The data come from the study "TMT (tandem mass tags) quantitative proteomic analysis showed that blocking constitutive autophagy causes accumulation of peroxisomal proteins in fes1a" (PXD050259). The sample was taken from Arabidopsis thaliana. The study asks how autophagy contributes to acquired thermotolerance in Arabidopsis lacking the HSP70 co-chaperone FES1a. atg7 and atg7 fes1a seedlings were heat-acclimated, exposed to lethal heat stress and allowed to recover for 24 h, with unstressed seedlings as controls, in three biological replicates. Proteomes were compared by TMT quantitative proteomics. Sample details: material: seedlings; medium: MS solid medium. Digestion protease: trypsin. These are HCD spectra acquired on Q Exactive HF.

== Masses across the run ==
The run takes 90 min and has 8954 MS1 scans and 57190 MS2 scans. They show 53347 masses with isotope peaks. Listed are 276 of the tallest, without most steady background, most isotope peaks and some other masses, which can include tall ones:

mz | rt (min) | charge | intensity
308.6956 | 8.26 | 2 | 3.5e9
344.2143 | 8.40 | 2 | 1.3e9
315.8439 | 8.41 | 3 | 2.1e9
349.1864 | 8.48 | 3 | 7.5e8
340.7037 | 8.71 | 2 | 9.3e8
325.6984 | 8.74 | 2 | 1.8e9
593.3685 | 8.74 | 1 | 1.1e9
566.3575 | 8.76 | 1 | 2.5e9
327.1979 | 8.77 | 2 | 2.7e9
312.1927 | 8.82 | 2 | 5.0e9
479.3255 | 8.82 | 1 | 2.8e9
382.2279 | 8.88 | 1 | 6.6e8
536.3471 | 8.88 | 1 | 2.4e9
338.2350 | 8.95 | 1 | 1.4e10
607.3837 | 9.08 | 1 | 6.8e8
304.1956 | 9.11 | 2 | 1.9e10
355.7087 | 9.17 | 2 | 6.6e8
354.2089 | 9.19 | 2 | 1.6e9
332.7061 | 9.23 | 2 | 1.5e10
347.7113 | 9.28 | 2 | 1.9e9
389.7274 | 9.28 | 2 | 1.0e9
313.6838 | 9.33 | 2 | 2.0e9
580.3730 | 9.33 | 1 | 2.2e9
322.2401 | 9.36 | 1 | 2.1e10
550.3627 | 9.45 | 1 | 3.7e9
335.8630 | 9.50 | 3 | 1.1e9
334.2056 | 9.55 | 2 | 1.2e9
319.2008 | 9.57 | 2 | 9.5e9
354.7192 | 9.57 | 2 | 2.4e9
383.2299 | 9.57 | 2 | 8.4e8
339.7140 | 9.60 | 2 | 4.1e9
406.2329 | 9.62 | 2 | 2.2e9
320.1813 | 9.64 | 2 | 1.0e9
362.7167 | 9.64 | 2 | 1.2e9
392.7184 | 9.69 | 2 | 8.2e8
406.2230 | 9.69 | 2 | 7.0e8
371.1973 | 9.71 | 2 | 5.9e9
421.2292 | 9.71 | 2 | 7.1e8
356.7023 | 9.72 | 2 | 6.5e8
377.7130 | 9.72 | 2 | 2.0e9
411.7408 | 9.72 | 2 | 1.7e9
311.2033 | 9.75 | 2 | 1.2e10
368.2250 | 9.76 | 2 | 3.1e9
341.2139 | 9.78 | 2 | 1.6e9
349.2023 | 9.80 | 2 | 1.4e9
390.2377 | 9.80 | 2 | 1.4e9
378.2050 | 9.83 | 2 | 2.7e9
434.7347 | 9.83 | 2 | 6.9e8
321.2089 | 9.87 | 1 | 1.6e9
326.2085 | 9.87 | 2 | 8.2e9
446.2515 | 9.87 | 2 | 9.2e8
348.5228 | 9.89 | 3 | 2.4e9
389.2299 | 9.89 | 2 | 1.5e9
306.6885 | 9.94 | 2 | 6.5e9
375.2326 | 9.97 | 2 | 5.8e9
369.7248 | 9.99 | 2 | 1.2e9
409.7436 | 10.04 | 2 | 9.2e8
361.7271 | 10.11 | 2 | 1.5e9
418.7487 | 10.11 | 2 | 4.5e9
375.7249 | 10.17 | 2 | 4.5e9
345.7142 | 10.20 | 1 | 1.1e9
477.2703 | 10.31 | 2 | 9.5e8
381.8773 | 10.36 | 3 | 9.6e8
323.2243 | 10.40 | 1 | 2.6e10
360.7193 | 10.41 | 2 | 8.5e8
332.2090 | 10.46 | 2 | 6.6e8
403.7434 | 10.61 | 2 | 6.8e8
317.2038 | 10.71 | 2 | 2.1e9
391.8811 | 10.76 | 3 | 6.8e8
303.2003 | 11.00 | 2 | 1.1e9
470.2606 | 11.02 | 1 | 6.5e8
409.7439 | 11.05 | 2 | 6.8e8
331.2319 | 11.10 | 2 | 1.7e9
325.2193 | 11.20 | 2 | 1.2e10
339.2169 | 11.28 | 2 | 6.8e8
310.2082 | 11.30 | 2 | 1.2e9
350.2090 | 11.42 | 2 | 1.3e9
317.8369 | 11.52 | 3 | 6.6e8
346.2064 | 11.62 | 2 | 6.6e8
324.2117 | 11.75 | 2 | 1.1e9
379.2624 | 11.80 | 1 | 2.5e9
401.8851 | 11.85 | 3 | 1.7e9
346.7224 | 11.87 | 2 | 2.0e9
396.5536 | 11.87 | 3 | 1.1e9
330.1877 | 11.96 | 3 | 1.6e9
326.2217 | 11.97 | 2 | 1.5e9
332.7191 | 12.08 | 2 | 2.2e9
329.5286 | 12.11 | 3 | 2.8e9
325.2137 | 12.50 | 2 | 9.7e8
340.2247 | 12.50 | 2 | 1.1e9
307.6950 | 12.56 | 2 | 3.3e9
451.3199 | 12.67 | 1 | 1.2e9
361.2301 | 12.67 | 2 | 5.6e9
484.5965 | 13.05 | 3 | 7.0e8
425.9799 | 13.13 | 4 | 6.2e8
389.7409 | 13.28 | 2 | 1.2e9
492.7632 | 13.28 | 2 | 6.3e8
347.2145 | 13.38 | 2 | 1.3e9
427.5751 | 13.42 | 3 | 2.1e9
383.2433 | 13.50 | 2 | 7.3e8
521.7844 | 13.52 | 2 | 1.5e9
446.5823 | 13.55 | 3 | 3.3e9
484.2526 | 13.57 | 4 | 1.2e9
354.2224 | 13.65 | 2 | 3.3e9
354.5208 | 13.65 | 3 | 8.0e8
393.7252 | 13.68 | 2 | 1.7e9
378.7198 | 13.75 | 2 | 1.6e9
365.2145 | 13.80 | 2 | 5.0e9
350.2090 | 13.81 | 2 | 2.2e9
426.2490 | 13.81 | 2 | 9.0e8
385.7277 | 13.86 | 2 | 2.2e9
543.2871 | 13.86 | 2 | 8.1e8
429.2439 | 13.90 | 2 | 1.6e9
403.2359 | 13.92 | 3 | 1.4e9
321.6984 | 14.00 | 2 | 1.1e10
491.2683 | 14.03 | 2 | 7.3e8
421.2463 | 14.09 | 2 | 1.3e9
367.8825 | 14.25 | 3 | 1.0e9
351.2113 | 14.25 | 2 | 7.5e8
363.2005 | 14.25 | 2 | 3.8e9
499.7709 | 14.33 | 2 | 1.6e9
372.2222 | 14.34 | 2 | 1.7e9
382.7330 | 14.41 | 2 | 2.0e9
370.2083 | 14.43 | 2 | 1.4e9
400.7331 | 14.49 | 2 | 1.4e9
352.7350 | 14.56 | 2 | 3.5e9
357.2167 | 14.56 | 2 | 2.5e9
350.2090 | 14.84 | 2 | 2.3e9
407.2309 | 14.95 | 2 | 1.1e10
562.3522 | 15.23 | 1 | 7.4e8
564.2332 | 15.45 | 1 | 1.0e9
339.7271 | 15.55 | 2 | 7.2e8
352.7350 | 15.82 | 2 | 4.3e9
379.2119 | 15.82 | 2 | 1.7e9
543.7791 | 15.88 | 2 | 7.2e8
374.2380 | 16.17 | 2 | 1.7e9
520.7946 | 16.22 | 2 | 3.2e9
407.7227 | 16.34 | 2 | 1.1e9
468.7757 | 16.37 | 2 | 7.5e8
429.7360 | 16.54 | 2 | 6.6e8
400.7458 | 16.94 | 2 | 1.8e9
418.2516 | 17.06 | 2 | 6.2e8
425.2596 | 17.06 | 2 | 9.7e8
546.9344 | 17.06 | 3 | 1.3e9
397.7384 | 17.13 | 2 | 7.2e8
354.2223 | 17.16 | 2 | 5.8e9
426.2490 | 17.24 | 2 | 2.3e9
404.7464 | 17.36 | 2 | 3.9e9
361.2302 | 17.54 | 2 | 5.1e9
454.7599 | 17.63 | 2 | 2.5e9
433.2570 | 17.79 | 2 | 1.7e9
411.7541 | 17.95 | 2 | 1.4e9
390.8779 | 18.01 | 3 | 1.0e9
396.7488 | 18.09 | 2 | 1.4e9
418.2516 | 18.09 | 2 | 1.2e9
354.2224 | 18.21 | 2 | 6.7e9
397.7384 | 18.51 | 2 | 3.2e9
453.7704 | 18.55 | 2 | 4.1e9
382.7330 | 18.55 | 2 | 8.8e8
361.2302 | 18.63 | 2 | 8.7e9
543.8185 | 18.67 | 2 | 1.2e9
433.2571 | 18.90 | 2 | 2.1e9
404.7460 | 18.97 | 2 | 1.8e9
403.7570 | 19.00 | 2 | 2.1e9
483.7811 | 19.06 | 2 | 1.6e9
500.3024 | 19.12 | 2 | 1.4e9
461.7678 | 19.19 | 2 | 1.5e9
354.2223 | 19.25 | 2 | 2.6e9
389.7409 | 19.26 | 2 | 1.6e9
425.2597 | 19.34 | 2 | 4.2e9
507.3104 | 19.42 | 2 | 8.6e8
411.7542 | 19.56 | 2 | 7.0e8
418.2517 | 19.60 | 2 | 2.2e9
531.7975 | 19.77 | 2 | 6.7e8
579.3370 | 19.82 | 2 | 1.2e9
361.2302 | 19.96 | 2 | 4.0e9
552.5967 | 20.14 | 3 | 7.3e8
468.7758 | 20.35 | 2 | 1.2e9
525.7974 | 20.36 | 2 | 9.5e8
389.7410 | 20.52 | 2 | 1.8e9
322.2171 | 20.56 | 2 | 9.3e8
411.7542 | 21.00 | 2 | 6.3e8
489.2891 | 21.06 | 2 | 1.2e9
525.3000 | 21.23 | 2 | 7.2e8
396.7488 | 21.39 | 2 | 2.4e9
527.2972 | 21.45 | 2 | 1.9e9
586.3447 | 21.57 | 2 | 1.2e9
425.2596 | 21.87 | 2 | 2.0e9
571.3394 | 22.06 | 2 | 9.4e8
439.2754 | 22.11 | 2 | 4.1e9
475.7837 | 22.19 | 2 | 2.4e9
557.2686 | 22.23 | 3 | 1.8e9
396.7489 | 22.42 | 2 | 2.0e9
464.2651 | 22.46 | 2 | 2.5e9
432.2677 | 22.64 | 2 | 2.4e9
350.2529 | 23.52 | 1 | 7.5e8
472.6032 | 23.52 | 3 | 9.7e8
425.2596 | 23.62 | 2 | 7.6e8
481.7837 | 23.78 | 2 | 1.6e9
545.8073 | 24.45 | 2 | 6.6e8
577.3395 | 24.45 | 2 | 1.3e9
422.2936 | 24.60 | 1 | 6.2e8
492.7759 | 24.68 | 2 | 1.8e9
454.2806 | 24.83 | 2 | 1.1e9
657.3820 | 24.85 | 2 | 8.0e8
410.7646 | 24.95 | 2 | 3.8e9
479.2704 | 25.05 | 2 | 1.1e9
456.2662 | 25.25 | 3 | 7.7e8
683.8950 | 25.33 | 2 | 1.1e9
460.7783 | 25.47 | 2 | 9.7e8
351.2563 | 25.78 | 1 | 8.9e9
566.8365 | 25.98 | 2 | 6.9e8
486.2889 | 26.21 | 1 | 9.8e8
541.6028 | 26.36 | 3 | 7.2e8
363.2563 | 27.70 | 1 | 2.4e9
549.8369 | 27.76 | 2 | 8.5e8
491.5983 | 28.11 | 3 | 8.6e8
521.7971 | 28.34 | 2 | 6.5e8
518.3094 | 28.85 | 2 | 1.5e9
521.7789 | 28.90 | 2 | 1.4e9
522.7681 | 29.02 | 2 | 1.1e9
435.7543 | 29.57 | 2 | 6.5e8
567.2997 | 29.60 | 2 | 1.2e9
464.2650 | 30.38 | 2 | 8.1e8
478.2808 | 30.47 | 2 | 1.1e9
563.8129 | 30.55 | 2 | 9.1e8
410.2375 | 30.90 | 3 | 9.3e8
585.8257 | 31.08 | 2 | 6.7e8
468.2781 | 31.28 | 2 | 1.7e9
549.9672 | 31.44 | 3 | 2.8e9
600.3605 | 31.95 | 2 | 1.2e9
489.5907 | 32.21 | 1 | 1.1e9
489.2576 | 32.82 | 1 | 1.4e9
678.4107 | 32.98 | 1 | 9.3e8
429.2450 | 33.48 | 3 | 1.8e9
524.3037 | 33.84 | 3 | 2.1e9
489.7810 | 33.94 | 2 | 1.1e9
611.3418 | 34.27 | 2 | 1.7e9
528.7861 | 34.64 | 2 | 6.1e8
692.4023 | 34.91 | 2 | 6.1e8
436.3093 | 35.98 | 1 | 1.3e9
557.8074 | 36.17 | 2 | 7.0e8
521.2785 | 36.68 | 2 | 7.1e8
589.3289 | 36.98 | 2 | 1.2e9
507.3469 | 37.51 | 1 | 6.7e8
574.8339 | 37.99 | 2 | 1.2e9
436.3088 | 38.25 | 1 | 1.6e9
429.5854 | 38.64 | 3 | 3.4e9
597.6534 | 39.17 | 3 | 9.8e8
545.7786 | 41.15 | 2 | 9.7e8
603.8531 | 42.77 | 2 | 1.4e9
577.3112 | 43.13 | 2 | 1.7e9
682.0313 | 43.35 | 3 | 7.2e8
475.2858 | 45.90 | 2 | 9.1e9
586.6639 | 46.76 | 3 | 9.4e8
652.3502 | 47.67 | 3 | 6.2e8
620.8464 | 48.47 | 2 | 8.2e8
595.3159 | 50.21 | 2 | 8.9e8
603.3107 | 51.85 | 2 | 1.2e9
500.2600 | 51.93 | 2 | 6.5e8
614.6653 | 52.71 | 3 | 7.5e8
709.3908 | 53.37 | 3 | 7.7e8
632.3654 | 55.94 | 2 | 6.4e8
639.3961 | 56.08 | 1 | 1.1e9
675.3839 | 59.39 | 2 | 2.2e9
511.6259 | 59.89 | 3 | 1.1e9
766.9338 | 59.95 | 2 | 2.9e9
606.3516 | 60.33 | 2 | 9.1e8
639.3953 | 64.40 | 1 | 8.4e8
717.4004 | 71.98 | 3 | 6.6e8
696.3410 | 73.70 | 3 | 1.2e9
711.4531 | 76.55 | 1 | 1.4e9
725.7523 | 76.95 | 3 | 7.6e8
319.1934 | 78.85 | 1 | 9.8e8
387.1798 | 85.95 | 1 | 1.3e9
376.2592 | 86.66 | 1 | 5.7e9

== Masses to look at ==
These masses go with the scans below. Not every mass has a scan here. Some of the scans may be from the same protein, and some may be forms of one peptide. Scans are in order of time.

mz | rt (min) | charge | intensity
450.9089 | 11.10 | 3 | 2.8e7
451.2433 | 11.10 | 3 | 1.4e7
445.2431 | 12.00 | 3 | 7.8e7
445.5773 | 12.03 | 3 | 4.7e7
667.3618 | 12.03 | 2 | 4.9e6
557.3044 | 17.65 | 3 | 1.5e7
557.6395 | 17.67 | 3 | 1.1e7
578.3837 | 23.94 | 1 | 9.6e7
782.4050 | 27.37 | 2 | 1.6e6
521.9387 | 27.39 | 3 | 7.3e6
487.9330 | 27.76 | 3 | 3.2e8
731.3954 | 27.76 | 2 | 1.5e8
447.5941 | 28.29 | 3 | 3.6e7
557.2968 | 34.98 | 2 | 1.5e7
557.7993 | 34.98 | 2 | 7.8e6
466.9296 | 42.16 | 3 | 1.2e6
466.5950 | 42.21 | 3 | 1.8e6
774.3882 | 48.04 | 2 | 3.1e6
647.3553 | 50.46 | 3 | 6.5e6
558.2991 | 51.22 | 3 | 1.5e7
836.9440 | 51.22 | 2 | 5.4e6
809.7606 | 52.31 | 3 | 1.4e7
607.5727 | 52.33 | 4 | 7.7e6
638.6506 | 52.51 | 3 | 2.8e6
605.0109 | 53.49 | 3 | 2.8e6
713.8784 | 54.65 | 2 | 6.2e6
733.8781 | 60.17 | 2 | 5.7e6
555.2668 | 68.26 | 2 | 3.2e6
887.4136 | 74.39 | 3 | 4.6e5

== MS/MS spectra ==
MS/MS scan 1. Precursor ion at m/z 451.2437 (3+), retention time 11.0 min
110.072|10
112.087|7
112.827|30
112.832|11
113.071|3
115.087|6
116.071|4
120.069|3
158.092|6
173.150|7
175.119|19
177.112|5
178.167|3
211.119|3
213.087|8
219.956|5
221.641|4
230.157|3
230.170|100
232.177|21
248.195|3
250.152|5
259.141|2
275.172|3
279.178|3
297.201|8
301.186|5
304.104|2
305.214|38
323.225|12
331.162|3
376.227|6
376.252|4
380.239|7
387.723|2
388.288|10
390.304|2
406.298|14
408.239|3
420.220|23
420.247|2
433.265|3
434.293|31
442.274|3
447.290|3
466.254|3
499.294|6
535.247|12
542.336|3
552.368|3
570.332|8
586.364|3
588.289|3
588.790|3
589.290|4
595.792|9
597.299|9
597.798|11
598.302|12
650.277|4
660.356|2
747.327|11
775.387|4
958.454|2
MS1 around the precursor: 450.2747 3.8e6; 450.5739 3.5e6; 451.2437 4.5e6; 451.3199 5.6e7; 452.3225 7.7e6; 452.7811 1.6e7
Best candidate: [+304.2071]-AARPDDGSTR with an M+2 precursor (0.99)
Peak identities: y(1)+ 175.119, y(4)+ 420.220, y(5)+ 535.247, y(6)+ 650.277, y(7)+ 747.327, b(1)+ 376.252, b(2)+ 447.290, b(5)++ 408.239, y(1)-NH3+ 158.092, y(2)-NH3+ 259.141, b(3)-NH3+ 586.364, Imm-R-NH3 112.087, intact tag 305.214

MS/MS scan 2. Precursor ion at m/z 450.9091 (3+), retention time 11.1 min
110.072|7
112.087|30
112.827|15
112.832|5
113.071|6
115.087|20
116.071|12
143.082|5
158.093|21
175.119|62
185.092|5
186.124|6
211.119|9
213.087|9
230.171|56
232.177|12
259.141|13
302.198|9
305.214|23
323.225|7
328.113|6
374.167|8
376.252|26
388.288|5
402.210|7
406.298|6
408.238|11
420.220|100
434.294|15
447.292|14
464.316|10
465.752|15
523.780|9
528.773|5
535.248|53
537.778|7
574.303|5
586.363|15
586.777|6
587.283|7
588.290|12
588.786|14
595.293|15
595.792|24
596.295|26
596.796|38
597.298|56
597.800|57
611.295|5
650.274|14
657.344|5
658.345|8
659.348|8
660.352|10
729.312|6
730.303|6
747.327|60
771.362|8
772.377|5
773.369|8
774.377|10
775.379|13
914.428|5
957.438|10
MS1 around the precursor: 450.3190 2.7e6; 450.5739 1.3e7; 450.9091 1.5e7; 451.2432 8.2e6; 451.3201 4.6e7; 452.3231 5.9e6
Best candidate: [+304.2071]-AARPDDGSTR with an M+1 precursor (0.99)
Peak identities: y(1)+ 175.119, y(4)+ 420.220, y(5)+ 535.248, y(6)+ 650.274, y(7)+ 747.327, y(7)++ 374.167, b(1)+ 376.252, b(2)+ 447.292, b(3)++ 302.198, b(5)++ 408.238, b(6)++ 465.752, b(8)++ 537.778, y(1)-NH3+ 158.093, y(2)-NH3+ 259.141, y(4)-H2O+ 402.210, y(7)-H2O+ 729.312, y(7)-NH3+ 730.303, y(9)-NH3+ 957.438, b(3)-NH3+ 586.363, b(8)-H2O++ 528.773, internal PD-CO 185.092, internal PD 213.087, internal PDD 328.113, Imm-R-NH3 112.087, intact tag 305.214

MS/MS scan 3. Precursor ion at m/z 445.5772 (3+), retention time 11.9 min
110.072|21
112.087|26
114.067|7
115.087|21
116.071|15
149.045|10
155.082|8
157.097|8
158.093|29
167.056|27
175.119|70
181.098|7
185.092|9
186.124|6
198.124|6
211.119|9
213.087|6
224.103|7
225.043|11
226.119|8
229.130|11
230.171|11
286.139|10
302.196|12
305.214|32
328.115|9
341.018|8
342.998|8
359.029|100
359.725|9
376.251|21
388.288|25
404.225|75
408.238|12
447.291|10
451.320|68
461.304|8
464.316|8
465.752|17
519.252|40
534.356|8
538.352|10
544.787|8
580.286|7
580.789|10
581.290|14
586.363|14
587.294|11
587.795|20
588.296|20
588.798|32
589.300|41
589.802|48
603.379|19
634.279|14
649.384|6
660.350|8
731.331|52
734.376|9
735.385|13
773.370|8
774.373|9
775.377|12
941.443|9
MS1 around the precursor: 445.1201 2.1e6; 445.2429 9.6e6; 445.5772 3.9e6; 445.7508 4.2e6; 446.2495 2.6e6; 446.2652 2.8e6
Best candidate: [+304.2071]-AARPDDASAR with an M+1 precursor (0.99)
Peak identities: y(1)+ 175.119, y(4)+ 404.225, y(5)+ 519.252, y(6)+ 634.279, y(7)+ 731.331, b(1)+ 376.251, b(2)+ 447.291, b(3)++ 302.196, b(5)++ 408.238, b(6)++ 465.752, b(8)++ 544.787, y(1)-NH3+ 158.093, y(2)-NH3+ 229.130, y(9)-NH3+ 941.443, b(3)-NH3+ 586.363, internal PDD 328.115, Imm-R-NH3 112.087, intact tag 305.214

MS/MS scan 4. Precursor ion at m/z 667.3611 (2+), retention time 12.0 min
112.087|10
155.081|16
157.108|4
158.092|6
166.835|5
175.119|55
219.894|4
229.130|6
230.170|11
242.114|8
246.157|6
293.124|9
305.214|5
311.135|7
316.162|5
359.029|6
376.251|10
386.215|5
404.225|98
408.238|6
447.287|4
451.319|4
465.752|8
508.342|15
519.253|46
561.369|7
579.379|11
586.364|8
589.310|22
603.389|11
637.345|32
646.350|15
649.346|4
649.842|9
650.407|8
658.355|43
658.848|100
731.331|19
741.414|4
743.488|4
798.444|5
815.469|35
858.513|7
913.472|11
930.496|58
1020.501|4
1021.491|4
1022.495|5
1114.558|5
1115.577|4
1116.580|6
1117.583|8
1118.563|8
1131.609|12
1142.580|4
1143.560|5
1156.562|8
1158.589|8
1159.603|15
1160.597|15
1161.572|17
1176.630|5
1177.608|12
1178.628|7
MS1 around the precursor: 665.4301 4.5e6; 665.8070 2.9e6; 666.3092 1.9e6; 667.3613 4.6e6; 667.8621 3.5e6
Best candidate: [+304.2071]-AARPDDASAR (0.99)
Peak identities: y(1)+ 175.119, y(2)+ 246.157, y(4)+ 404.225, y(5)+ 519.253, y(7)+ 731.331, b(1)+ 376.251, b(2)+ 447.287, b(3)+ 603.389, b(5)+ 815.469, b(5)++ 408.238, b(6)+ 930.496, b(6)++ 465.752, b(9)+ 1159.603, y(1)-H2O+ 157.108, y(1)-NH3+ 158.092, y(2)-NH3+ 229.130, y(3)-NH3+ 316.162, y(4)-H2O+ 386.215, b(3)-NH3+ 586.364, b(5)-NH3+ 798.444, b(6)-NH3+ 913.472, b(9)-NH3+ 1142.580, a(9)+ 1131.609, p-H2O++ 658.355, p-NH3++ 658.848, Imm-R-NH3 112.087, intact tag 305.214, b(9)+ 13C 1160.597

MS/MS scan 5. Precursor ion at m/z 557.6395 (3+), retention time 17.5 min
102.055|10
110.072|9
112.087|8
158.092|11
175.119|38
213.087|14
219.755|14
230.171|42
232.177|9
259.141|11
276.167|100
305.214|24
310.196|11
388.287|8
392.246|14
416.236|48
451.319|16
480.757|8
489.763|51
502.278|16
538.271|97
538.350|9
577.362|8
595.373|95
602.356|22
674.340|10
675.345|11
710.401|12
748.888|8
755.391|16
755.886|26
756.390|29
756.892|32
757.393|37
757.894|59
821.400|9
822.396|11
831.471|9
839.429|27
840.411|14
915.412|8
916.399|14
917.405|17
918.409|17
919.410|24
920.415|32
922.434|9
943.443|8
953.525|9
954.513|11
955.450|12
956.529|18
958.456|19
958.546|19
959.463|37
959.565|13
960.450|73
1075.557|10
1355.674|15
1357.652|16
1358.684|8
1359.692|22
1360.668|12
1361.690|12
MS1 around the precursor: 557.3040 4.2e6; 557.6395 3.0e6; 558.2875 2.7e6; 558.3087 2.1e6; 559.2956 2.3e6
Best candidate: [+304.2071]-SARPDEN[+0.9840]GSK[+304.2071] with an M+1 precursor (0.90)
Peak identities: y(1)+ 451.319, y(2)+ 538.350, y(3)+ 595.373, y(4)+ 710.401, b(1)+ 392.246, b(3)++ 310.196, b(5)+ 831.471, b(5)++ 416.236, b(6)++ 480.757, b(7)++ 538.271, y(3)-H2O+ 577.362, b(3)-NH3+ 602.356, Imm-E 102.055, Imm-R-NH3 112.087, intact tag 305.214

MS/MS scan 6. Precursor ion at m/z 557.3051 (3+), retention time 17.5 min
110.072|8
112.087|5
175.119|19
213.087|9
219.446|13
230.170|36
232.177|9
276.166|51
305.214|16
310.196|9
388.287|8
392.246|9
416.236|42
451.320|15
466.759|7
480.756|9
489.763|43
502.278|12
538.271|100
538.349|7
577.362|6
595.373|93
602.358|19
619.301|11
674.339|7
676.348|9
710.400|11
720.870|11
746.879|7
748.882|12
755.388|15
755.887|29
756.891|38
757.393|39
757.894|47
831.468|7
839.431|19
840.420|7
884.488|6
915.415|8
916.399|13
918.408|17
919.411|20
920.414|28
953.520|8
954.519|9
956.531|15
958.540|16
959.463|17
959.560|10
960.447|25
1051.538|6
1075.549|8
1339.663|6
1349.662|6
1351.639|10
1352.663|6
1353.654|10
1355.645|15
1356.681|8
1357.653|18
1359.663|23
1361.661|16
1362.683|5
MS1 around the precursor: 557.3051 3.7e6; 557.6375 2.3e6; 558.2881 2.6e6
Best candidate: [+304.2071]-SARPDEN[+0.9840]GSK[+304.2071] (0.99)
Peak identities: y(1)+ 451.320, y(2)+ 538.349, y(3)+ 595.373, y(4)+ 710.400, b(1)+ 392.246, b(3)++ 310.196, b(5)+ 831.468, b(5)++ 416.236, b(6)++ 480.756, b(7)++ 538.271, y(3)-H2O+ 577.362, b(3)-NH3+ 602.358, Imm-R-NH3 112.087, intact tag 305.214

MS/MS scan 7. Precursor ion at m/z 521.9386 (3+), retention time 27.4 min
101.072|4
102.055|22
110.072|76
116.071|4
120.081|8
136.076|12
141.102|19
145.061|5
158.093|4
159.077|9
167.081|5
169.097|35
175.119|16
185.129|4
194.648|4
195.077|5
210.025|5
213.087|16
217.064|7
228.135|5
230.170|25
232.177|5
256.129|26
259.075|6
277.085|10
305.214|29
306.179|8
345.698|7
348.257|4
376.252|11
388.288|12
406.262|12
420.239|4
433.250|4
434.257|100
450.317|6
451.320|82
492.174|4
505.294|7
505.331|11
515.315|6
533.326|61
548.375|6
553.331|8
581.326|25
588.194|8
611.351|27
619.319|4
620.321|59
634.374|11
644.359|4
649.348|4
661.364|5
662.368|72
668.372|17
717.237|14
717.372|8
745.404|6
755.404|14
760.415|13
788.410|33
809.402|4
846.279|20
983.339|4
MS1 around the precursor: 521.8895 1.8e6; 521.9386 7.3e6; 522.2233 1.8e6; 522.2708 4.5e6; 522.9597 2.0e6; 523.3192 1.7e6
Best candidate: [+304.2071]-EVEM[+15.9949]SGC[+57.0215]K[+304.2071] (0.99)
Peak identities: y(1)+ 451.320, y(2)+ 611.351, y(2)++ 306.179, y(3)+ 668.372, y(4)+ 755.404, b(1)+ 434.257, b(2)+ 533.326, b(3)+ 662.368, b(4)+ 809.402, b(2)-H2O+ 515.315, b(3)-H2O+ 644.359, b(4)-CH4SO+ 745.404, a(1)+ 406.262, a(2)+ 505.331, a(3)+ 634.374, internal SG 145.061, internal EM[+15.9949]-H2O 259.075, internal EM[+15.9949] 277.085, Imm-E 102.055, intact tag 305.214

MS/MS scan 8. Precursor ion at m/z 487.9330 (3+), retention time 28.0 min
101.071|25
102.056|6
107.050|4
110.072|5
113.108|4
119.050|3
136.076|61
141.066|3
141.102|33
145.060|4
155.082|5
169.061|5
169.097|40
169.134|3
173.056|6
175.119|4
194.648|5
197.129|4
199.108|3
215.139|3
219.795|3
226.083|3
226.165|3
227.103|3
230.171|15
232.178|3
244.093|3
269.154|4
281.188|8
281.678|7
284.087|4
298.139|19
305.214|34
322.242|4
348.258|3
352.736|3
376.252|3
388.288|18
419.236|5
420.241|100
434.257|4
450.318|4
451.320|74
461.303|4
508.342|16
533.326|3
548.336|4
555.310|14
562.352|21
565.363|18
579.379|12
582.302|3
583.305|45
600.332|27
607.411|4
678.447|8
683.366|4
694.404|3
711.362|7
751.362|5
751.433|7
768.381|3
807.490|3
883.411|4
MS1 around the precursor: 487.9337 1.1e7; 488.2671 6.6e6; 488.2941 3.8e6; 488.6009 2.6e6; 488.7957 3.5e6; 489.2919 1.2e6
Best candidate: [+304.2071]-DYQGDQK[+304.2071] (0.99)
Peak identities: y(1)+ 451.320, y(1)++ 226.165, y(2)+ 579.379, y(3)+ 694.404, y(4)+ 751.433, b(1)+ 420.241, b(2)+ 583.305, b(3)+ 711.362, b(4)+ 768.381, b(5)+ 883.411, y(2)-NH3+ 562.352, y(2)-NH3++ 281.678, b(4)-NH3+ 751.362, a(2)+ 555.310, a(3)+ 683.366, internal GD-CO 145.060, internal GD 173.056, internal DQ 244.093, Imm-Q 101.071, Imm-Y 136.076, intact tag 305.214

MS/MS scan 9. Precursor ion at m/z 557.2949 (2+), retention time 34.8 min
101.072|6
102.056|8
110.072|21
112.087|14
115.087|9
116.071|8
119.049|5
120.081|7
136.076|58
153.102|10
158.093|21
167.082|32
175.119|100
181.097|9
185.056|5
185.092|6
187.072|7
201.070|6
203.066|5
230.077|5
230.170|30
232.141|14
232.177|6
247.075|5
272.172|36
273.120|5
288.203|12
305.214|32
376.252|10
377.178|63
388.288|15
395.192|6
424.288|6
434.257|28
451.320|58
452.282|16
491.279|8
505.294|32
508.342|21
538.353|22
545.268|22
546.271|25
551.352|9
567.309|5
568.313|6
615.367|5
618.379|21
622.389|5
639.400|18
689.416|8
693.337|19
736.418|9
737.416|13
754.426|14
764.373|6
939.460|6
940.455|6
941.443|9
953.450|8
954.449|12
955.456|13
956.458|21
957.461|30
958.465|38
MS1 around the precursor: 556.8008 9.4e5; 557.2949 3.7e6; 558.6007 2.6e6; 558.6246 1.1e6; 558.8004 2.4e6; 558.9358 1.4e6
Best candidate: [+304.2071]-FVADSDR (0.95)
Peak identities: y(1)+ 175.119, y(3)+ 377.178, b(1)+ 452.282, b(2)+ 551.352, b(3)+ 622.389, b(4)+ 737.416, y(1)-NH3+ 158.093, y(2)-NH3+ 273.120, a(1)+ 424.288, Imm-R-NH3 112.087, Imm-F 120.081, intact tag 305.214

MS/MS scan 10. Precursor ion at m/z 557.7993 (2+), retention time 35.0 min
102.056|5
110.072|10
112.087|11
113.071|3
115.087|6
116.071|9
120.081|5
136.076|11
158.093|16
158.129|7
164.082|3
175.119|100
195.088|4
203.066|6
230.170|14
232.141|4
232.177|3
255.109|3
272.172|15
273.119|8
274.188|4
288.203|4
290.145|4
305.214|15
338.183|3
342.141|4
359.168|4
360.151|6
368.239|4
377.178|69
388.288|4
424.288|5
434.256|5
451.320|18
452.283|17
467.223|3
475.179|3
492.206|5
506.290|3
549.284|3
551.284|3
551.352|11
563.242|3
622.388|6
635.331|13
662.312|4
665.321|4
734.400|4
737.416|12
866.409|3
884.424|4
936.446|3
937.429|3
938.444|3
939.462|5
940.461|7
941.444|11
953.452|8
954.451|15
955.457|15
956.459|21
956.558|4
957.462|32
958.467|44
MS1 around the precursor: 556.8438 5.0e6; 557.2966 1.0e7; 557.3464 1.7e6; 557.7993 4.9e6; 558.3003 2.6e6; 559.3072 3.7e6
Best candidate: [+304.2071]-FVADSDR with an M+1 precursor (0.99)
Peak identities: y(1)+ 175.119, y(2)+ 290.145, y(3)+ 377.178, y(4)+ 492.206, y(5)+ 563.242, y(6)+ 662.312, b(1)+ 452.283, b(2)+ 551.352, b(3)+ 622.388, b(4)+ 737.416, y(1)-NH3+ 158.093, y(2)-NH3+ 273.119, y(3)-H2O+ 359.168, y(3)-NH3+ 360.151, y(4)-NH3+ 475.179, a(1)+ 424.288, internal DS 203.066, Imm-R-NH3 112.087, Imm-F 120.081, intact tag 305.214

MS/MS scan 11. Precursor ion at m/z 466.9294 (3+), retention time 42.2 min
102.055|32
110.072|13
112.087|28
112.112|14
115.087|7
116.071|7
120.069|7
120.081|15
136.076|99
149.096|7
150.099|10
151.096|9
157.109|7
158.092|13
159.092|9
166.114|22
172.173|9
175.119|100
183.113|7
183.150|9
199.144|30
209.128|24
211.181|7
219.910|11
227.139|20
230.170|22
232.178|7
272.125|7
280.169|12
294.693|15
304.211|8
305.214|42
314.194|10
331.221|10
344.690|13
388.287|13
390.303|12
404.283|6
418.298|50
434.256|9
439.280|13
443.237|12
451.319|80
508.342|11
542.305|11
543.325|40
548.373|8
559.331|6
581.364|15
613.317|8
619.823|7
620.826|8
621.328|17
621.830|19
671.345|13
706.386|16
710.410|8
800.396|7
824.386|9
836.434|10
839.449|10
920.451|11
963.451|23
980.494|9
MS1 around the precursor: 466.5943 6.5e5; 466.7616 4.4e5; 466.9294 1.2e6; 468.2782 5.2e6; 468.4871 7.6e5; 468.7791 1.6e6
Best candidate: [+304.2071]-IYEEVERR with an M+1 precursor (0.99)
Peak identities: y(1)+ 175.119, y(2)+ 331.221, y(2)++ 166.114, y(4)+ 559.331, y(4)++ 280.169, y(5)++ 344.690, b(1)+ 418.298, b(2)+ 581.364, b(3)+ 710.410, b(4)+ 839.449, y(1)-H2O+ 157.109, y(1)-NH3+ 158.092, y(2)-NH3+ 314.194, y(3)-NH3+ 443.237, y(4)-NH3+ 542.305, y(5)-NH3+ 671.345, y(6)-NH3+ 800.396, y(7)-NH3+ 963.451, a(1)+ 390.303, Imm-E 102.055, Imm-R-NH3 112.087, Imm-Y 136.076, intact tag 305.214

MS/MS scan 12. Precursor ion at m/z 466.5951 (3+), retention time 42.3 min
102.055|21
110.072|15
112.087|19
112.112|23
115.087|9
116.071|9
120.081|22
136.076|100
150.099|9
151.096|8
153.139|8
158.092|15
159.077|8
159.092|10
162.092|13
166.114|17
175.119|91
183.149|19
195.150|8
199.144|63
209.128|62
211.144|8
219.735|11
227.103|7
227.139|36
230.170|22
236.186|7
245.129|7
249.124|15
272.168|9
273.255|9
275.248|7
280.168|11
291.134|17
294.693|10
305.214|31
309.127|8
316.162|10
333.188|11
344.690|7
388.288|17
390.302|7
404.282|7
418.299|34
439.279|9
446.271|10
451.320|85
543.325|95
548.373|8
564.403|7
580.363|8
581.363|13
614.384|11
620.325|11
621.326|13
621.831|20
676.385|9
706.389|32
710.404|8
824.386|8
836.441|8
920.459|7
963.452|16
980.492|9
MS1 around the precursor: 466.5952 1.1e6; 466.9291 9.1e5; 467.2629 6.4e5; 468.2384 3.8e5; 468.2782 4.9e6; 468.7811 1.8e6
Best candidate: [+304.2071]-IYEEVERR (0.99)
Peak identities: y(1)+ 175.119, y(2)++ 166.114, y(4)++ 280.168, y(5)++ 344.690, b(1)+ 418.299, b(2)+ 581.363, b(3)+ 710.404, y(1)-NH3+ 158.092, y(7)-NH3+ 963.452, a(1)+ 390.302, Imm-E 102.055, Imm-R-NH3 112.087, Imm-Y 136.076, intact tag 305.214

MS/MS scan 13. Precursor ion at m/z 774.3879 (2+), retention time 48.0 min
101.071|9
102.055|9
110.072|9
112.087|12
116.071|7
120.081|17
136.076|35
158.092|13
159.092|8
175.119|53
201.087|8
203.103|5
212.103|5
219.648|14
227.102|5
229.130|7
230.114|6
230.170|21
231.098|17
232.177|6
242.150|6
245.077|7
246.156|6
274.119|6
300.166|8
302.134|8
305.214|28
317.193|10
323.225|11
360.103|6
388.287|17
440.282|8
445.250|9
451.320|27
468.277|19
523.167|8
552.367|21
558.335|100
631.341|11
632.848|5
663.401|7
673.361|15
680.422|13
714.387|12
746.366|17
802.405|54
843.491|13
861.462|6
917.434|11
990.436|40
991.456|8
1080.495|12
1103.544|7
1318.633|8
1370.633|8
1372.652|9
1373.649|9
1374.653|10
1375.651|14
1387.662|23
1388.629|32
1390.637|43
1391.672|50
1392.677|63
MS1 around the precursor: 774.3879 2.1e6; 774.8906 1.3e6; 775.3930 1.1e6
Best candidate: [+304.2071]-YYDEDLQAAR (0.99)
Peak identities: y(1)+ 175.119, y(2)+ 246.156, y(3)+ 317.193, y(4)+ 445.250, y(5)+ 558.335, y(6)+ 673.361, y(7)+ 802.405, y(8)+ 917.434, y(9)+ 1080.495, b(1)+ 468.277, b(2)+ 631.341, b(3)+ 746.366, b(5)+ 990.436, b(9)+ 1373.649, y(1)-NH3+ 158.092, y(2)-NH3+ 229.130, y(3)-NH3+ 300.166, a(1)+ 440.282, internal LQ 242.150, internal DE 245.077, internal DED 360.103, internal YDED 523.167, Imm-Q 101.071, Imm-E 102.055, Imm-R-NH3 112.087, Imm-Y 136.076, intact tag 305.214, b(9)+ 13C 1374.653, b(9)+ 13C2 1375.651

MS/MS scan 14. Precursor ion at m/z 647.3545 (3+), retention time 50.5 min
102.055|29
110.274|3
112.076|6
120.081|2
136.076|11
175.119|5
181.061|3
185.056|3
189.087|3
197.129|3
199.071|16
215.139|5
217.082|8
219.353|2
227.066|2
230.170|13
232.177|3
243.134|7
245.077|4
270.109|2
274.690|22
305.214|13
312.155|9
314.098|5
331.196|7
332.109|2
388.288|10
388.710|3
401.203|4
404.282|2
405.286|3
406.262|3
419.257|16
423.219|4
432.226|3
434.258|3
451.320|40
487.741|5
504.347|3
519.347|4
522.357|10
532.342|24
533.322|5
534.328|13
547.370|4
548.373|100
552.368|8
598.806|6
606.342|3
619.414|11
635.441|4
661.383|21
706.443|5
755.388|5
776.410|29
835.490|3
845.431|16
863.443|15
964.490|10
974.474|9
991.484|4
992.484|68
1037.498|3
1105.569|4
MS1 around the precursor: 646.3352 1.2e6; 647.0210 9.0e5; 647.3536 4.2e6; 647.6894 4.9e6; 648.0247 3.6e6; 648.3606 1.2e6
Best candidate: [+304.2071]-NIEDSEIESAPK[+304.2071] (0.99)
Peak identities: y(1)+ 451.320, y(2)+ 548.373, y(2)++ 274.690, y(3)+ 619.414, y(4)+ 706.443, y(5)+ 835.490, b(1)+ 419.257, b(2)+ 532.342, b(3)+ 661.383, b(4)+ 776.410, b(5)+ 863.443, b(6)+ 992.484, b(7)+ 1105.569, b(5)-H2O+ 845.431, b(6)-H2O+ 974.474, a(2)+ 504.347, a(6)+ 964.490, internal SE-CO 189.087, internal SE-H2O 199.071, internal IE-CO 215.139, internal SE 217.082, internal ED-H2O 227.066, internal IE 243.134, internal ED 245.077, internal EDS-H2O 314.098, internal EDS 332.109, internal IESA 401.203, Imm-E 102.055, intact tag 305.214

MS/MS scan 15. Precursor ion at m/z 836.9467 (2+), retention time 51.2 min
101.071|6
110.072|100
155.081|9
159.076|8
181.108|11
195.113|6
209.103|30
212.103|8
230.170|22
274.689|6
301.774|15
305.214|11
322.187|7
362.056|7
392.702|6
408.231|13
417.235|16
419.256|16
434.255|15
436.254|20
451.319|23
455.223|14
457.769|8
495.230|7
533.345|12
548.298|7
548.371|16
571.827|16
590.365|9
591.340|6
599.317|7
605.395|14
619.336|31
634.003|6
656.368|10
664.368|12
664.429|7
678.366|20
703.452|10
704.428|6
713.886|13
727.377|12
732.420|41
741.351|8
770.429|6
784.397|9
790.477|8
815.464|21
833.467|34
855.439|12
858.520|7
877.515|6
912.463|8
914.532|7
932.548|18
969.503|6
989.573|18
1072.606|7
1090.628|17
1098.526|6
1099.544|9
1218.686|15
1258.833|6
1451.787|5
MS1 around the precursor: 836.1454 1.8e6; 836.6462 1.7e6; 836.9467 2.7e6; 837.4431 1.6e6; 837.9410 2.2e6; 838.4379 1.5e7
Best candidate: [+304.2071]-ENAITVGTQHALD (0.99)
Peak identities: y(4)+ 455.223, y(7)+ 741.351, b(1)+ 434.255, b(2)+ 548.298, b(3)+ 619.336, b(4)+ 732.420, b(5)+ 833.467, b(6)+ 932.548, b(7)+ 989.573, b(9)+ 1218.686, b(10)++ 678.366, b(11)++ 713.886, b(12)++ 770.429, b(5)-H2O+ 815.464, b(6)-H2O+ 914.532, b(8)-H2O+ 1072.606, a(3)+ 591.340, a(4)+ 704.428, internal GT 159.076, internal HA-CO 181.108, internal HA 209.103, internal HAL 322.187, Imm-Q 101.071, Imm-H 110.072, intact tag 305.214

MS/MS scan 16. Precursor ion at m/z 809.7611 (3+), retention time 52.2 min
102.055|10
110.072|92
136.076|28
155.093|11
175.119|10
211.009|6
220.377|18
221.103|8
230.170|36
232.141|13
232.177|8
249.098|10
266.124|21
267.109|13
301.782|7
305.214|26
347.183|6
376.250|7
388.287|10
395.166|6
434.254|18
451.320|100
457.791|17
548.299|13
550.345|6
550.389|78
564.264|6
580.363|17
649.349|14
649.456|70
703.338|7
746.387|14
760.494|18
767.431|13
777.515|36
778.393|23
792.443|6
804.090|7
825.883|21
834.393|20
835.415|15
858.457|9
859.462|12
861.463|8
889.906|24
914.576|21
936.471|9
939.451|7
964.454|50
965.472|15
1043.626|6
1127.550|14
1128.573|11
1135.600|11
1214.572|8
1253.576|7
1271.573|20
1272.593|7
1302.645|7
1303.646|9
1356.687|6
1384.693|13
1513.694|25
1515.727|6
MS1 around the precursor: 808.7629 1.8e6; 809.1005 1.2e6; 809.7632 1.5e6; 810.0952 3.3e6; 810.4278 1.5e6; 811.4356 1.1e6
Best candidate: [+304.2071]-ENTEGEYSGLEHQVVK[+304.2071] (0.99)
Peak identities: y(1)+ 451.320, y(2)+ 550.389, y(3)+ 649.456, y(4)+ 777.515, y(5)+ 914.576, y(5)++ 457.791, y(6)+ 1043.626, b(1)+ 434.254, b(2)+ 548.299, b(3)+ 649.349, b(4)+ 778.393, b(5)+ 835.415, b(6)+ 964.454, b(9)+ 1271.573, b(11)+ 1513.694, b(12)++ 825.883, b(13)++ 889.906, b(14)++ 939.451, y(4)-NH3+ 760.494, b(9)-H2O+ 1253.576, p-NH3+++ 804.090, internal EH-H2O 249.098, internal HQ 266.124, internal EH 267.109, internal EHQ 395.166, Imm-E 102.055, Imm-H 110.072, Imm-Y 136.076, intact tag 305.214

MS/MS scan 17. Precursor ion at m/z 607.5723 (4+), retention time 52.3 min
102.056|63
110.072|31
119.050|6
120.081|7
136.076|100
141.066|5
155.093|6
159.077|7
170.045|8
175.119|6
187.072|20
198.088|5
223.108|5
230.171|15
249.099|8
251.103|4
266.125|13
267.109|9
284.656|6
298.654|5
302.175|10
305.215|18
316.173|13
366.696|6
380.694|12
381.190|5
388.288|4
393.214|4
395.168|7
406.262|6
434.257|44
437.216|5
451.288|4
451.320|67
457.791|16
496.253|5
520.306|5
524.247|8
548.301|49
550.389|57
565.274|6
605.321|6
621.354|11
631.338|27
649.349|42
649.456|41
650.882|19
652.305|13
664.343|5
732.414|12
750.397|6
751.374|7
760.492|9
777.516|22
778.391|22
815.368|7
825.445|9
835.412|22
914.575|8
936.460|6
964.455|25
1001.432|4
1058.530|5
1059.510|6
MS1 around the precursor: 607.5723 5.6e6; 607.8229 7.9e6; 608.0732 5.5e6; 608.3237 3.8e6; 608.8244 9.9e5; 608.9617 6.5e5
The same neutral mass as scan 16, in a different charge state and at about the same time. The peaks in common include that scan's b(5)+, b(6)+, y(1)+, y(2)+, y(3)+, y(4)+, y(5)+ and y(5)++.
Best candidate: [+304.2071]-ENTEGEYSGLEHQVVK[+304.2071] (0.99)
Peak identities: y(1)+ 451.320, y(2)+ 550.389, y(3)+ 649.456, y(4)+ 777.516, y(5)+ 914.575, y(5)++ 457.791, y(9)++ 650.882, y(10)++ 732.414, y(12)++ 825.445, b(1)+ 434.257, b(2)+ 548.301, b(3)+ 649.349, b(4)+ 778.391, b(5)+ 835.412, b(6)+ 964.455, y(4)-NH3+ 760.492, b(3)-H2O+ 631.338, a(1)+ 406.262, a(2)+ 520.306, a(3)+ 621.354, a(4)+ 750.397, a(6)+ 936.460, internal EG-CO 159.077, internal EG 187.072, internal YS-CO 223.108, internal EH-H2O 249.099, internal YS 251.103, internal HQ 266.125, internal EH 267.109, internal EHQ 395.168, internal GLEH 437.216, Imm-E 102.056, Imm-H 110.072, Imm-Y 136.076, intact tag 305.215

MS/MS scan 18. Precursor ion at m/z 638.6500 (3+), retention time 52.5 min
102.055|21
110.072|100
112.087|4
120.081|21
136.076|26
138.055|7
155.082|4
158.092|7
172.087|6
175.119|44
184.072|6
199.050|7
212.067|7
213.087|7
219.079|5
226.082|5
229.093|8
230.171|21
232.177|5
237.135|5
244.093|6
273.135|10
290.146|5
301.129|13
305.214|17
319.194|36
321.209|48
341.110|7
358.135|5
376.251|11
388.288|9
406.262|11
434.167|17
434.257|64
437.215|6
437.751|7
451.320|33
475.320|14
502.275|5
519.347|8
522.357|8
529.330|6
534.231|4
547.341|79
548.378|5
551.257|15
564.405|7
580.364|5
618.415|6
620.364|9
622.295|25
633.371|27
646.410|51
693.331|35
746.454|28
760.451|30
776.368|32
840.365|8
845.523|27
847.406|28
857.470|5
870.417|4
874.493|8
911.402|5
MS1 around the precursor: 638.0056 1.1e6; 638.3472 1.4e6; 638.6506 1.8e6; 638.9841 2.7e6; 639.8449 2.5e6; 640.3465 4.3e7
Best candidate: [+304.2071]-ELVNNEAM[+15.9949]AANFDR (0.99)
Peak identities: y(1)+ 175.119, y(2)+ 290.146, y(3)+ 437.215, y(4)+ 551.257, y(5)+ 622.295, y(6)+ 693.331, y(7)+ 840.365, y(8)+ 911.402, b(1)+ 434.257, b(2)+ 547.341, b(3)+ 646.410, b(4)+ 760.451, b(5)+ 874.493, y(1)-NH3+ 158.092, y(4)-NH3+ 534.231, y(7)-CH4SO+ 776.368, y(8)-CH4SO+ 847.406, b(2)-H2O+ 529.330, b(5)-NH3+ 857.470, a(1)+ 406.262, a(2)+ 519.347, a(3)+ 618.415, internal AM[+15.9949] 219.079, internal NE-H2O 226.082, internal NN 229.093, internal NE 244.093, internal NNE 358.135, Imm-E 102.055, Imm-R-NH3 112.087, Imm-F 120.081, intact tag 305.214

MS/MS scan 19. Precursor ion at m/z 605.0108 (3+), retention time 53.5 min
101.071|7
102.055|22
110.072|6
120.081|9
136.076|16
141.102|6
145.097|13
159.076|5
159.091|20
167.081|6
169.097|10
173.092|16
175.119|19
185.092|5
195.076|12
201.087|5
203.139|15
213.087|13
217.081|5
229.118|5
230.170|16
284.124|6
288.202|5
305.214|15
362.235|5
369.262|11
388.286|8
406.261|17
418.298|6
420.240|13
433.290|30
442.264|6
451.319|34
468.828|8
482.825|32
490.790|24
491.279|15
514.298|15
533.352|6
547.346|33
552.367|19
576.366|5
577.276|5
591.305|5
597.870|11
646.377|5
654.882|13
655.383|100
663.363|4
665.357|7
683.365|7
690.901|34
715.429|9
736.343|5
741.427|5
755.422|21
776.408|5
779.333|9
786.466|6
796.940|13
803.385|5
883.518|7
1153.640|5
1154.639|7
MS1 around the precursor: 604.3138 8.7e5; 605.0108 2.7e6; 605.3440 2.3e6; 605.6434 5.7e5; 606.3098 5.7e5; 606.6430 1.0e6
Best candidate: [+304.2071]-K[+304.2071]QVETDAETAL (0.99)
Peak identities: y(2)+ 203.139, b(1)++ 369.262, b(2)++ 433.290, b(3)++ 482.825, b(4)++ 547.346, b(5)++ 597.870, b(6)++ 655.383, b(7)++ 690.901, b(8)++ 755.422, b(6)-H2O++ 646.377, b(9)-H2O++ 796.940, Imm-Q 101.071, Imm-E 102.055, intact tag 305.214

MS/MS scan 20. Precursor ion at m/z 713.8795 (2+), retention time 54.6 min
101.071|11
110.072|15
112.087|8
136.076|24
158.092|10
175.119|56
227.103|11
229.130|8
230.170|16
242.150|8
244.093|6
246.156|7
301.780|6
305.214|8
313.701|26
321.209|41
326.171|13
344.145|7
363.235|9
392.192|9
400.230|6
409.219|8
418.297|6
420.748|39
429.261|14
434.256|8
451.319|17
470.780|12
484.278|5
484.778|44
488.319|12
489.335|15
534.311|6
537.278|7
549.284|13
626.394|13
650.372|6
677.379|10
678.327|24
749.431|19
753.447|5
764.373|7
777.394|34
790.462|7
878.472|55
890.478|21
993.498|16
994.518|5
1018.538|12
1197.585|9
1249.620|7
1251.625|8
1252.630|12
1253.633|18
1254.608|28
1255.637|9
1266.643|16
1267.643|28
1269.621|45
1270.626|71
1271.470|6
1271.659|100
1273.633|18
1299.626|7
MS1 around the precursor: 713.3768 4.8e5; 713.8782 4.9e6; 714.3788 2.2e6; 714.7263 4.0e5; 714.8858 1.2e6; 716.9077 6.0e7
Best candidate: [+304.2071]-EDEVLQYAR (0.99)
Peak identities: y(1)+ 175.119, y(2)+ 246.156, y(3)+ 409.219, y(4)+ 537.278, y(6)+ 749.431, y(7)+ 878.472, y(8)+ 993.498, b(1)+ 434.256, b(2)+ 549.284, b(3)+ 678.327, b(4)+ 777.394, b(5)+ 890.478, b(6)+ 1018.538, b(8)+ 1252.630, y(1)-NH3+ 158.092, y(2)-NH3+ 229.130, y(3)-NH3+ 392.192, internal DEV 344.145, Imm-Q 101.071, Imm-R-NH3 112.087, Imm-Y 136.076, intact tag 305.214, b(8)+ 13C 1253.633

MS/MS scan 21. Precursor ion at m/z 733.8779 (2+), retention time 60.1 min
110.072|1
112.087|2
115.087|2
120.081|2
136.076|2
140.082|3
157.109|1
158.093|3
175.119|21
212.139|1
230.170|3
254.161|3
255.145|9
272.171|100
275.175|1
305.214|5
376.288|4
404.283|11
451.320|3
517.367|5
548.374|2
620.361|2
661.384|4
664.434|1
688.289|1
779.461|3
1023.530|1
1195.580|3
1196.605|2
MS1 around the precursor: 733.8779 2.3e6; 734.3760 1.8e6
Best candidate: [+304.2071]-VLFDEDGDPR (0.99)
Peak identities: y(1)+ 175.119, y(2)+ 272.171, y(6)+ 688.289, b(1)+ 404.283, b(2)+ 517.367, b(3)+ 664.434, b(4)+ 779.461, b(6)+ 1023.530, b(8)+ 1195.580, y(1)-H2O+ 157.109, y(1)-NH3+ 158.093, y(2)-H2O+ 254.161, y(2)-NH3+ 255.145, a(1)+ 376.288, Imm-R-NH3 112.087, Imm-F 120.081, intact tag 305.214

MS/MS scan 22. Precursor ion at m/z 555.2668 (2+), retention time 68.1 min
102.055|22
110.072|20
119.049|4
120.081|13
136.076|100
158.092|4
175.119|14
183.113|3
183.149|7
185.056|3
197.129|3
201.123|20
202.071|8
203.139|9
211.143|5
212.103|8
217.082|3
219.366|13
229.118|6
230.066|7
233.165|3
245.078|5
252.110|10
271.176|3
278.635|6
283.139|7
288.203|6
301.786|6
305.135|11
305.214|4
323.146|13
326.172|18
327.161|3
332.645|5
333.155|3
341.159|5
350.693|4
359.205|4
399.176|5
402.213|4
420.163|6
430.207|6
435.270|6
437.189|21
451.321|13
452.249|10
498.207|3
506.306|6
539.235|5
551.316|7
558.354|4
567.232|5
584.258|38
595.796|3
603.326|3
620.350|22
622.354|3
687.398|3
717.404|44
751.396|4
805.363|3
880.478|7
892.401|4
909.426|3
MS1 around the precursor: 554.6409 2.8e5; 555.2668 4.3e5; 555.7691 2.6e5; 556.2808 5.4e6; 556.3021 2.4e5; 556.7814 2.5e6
Best candidate: unidentified

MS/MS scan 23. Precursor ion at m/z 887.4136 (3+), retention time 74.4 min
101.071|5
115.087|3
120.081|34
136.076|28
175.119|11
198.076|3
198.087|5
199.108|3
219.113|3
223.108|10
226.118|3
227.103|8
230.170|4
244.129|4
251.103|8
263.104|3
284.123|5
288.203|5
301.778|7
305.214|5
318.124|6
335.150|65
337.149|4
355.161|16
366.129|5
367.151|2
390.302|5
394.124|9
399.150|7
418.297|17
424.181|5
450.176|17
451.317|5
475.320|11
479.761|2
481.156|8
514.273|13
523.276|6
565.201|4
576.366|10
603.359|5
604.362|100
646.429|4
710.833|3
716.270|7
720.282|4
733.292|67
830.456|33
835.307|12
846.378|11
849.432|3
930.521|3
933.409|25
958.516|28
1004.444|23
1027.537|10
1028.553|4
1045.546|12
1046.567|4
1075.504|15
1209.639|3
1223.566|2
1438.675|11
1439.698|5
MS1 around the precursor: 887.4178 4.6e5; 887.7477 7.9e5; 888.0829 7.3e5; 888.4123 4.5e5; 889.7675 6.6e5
Best candidate: [+304.2071]-LGEPEQSYDDFAASLPADDC[+57.0215]R (0.90)
Peak identities: y(1)+ 175.119, y(2)+ 335.150, y(3)+ 450.176, y(4)+ 565.201, y(6)+ 733.292, y(6)++ 367.151, y(7)+ 846.378, y(8)+ 933.409, y(9)+ 1004.444, b(1)+ 418.297, b(2)+ 475.320, b(3)+ 604.362, b(5)+ 830.456, b(6)+ 958.516, b(7)+ 1045.546, b(10)+ 1438.675, y(2)-NH3+ 318.124, y(6)-NH3+ 716.270, b(7)-H2O+ 1027.537, a(1)+ 390.302, a(3)+ 576.366, a(6)+ 930.521, internal EP-CO 199.108, internal FA 219.113, internal SY-CO 223.108, internal EP 227.103, internal SY 251.103, internal DF 263.104, internal GEP 284.123, internal PEQ-H2O 337.149, internal PEQ 355.161, internal SYD 366.129, internal YDD 394.124, internal PADD 399.150, internal SYDD 481.156, internal PEQSYD 720.282, Imm-Q 101.071, Imm-F 120.081, Imm-Y 136.076, intact tag 305.214

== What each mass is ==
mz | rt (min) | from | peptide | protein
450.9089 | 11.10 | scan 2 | [+304.2071]-AARPDDGSTR with an M+1 precursor | NCA1
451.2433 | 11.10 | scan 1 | [+304.2071]-AARPDDGSTR with an M+2 precursor | NCA1
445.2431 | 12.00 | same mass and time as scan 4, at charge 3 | [+304.2071]-AARPDDASAR | NCA1
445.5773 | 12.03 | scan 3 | [+304.2071]-AARPDDASAR with an M+1 precursor | NCA1
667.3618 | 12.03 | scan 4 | [+304.2071]-AARPDDASAR | NCA1
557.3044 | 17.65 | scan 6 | [+304.2071]-SARPDEN[+0.9840]GSK[+304.2071] | NCA1
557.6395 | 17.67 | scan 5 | [+304.2071]-SARPDEN[+0.9840]GSK[+304.2071] with an M+1 precursor | NCA1
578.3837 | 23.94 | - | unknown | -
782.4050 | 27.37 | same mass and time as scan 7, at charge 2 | [+304.2071]-EVEM[+15.9949]SGC[+57.0215]K[+304.2071] | ACLA-1 (or a close relative)
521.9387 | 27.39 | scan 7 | [+304.2071]-EVEM[+15.9949]SGC[+57.0215]K[+304.2071] | ACLA-1 (or a close relative)
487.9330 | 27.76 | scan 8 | [+304.2071]-DYQGDQK[+304.2071] | VDAC3
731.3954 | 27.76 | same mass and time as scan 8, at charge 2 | [+304.2071]-DYQGDQK[+304.2071] | VDAC3
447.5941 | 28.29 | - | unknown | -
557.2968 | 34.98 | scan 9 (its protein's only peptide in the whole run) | [+304.2071]-FVADSDR | TEB (rests on one peptide)
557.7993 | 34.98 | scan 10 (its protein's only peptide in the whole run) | [+304.2071]-FVADSDR with an M+1 precursor | TEB (rests on one peptide)
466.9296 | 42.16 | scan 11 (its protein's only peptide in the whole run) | [+304.2071]-IYEEVERR with an M+1 precursor | PFK4 (rests on one peptide)
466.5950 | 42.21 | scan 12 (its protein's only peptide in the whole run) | [+304.2071]-IYEEVERR | PFK4 (rests on one peptide)
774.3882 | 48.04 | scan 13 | [+304.2071]-YYDEDLQAAR | NCA1
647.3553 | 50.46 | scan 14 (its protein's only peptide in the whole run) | [+304.2071]-NIEDSEIESAPK[+304.2071] | SAD2 (rests on one peptide)
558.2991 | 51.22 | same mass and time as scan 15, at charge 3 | [+304.2071]-ENAITVGTQHALD | VDAC3
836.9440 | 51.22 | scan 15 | [+304.2071]-ENAITVGTQHALD | VDAC3
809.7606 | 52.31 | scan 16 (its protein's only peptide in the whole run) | [+304.2071]-ENTEGEYSGLEHQVVK[+304.2071] | IDH6 (rests on one peptide)
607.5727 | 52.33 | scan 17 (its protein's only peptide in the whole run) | [+304.2071]-ENTEGEYSGLEHQVVK[+304.2071] | IDH6 (rests on one peptide)
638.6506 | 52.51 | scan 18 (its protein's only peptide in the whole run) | [+304.2071]-ELVNNEAM[+15.9949]AANFDR | Replication factor C subunit 1 (A0A7G2FCM3) (rests on one peptide)
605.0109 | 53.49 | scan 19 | [+304.2071]-K[+304.2071]QVETDAETAL | NCA1
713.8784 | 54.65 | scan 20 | [+304.2071]-EDEVLQYAR | ACLA-1 (or a close relative)
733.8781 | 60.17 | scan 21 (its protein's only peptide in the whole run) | [+304.2071]-VLFDEDGDPR | BSK1 (rests on one peptide)
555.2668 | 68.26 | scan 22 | unknown | -
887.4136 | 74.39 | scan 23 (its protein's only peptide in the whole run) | [+304.2071]-LGEPEQSYDDFAASLPADDC[+57.0215]R | ADF2 (rests on one peptide)

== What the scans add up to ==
- Scans 1, 2, 3, 4, 5, 6, 13 and 19: 5 peptides of Protein NCA1 (NCA1, Q9M2V1). These scans cover residues 12-21, 36-45, 60-69, 303-312 and 395-405 of its 405 residues.
- Scans 7 and 20: 2 peptides of ATP-citrate synthase alpha chain protein 1 (ACLA-1, Q9SGY2). These scans cover residues 92-99 and 310-318 of its 423 residues. Each could also come from a close relative.
- Scans 8 and 15: 2 peptides of Mitochondrial outer membrane protein porin 3 (VDAC3, Q9SMX3). These scans cover residues 22-28 and 208-220 of its 274 residues.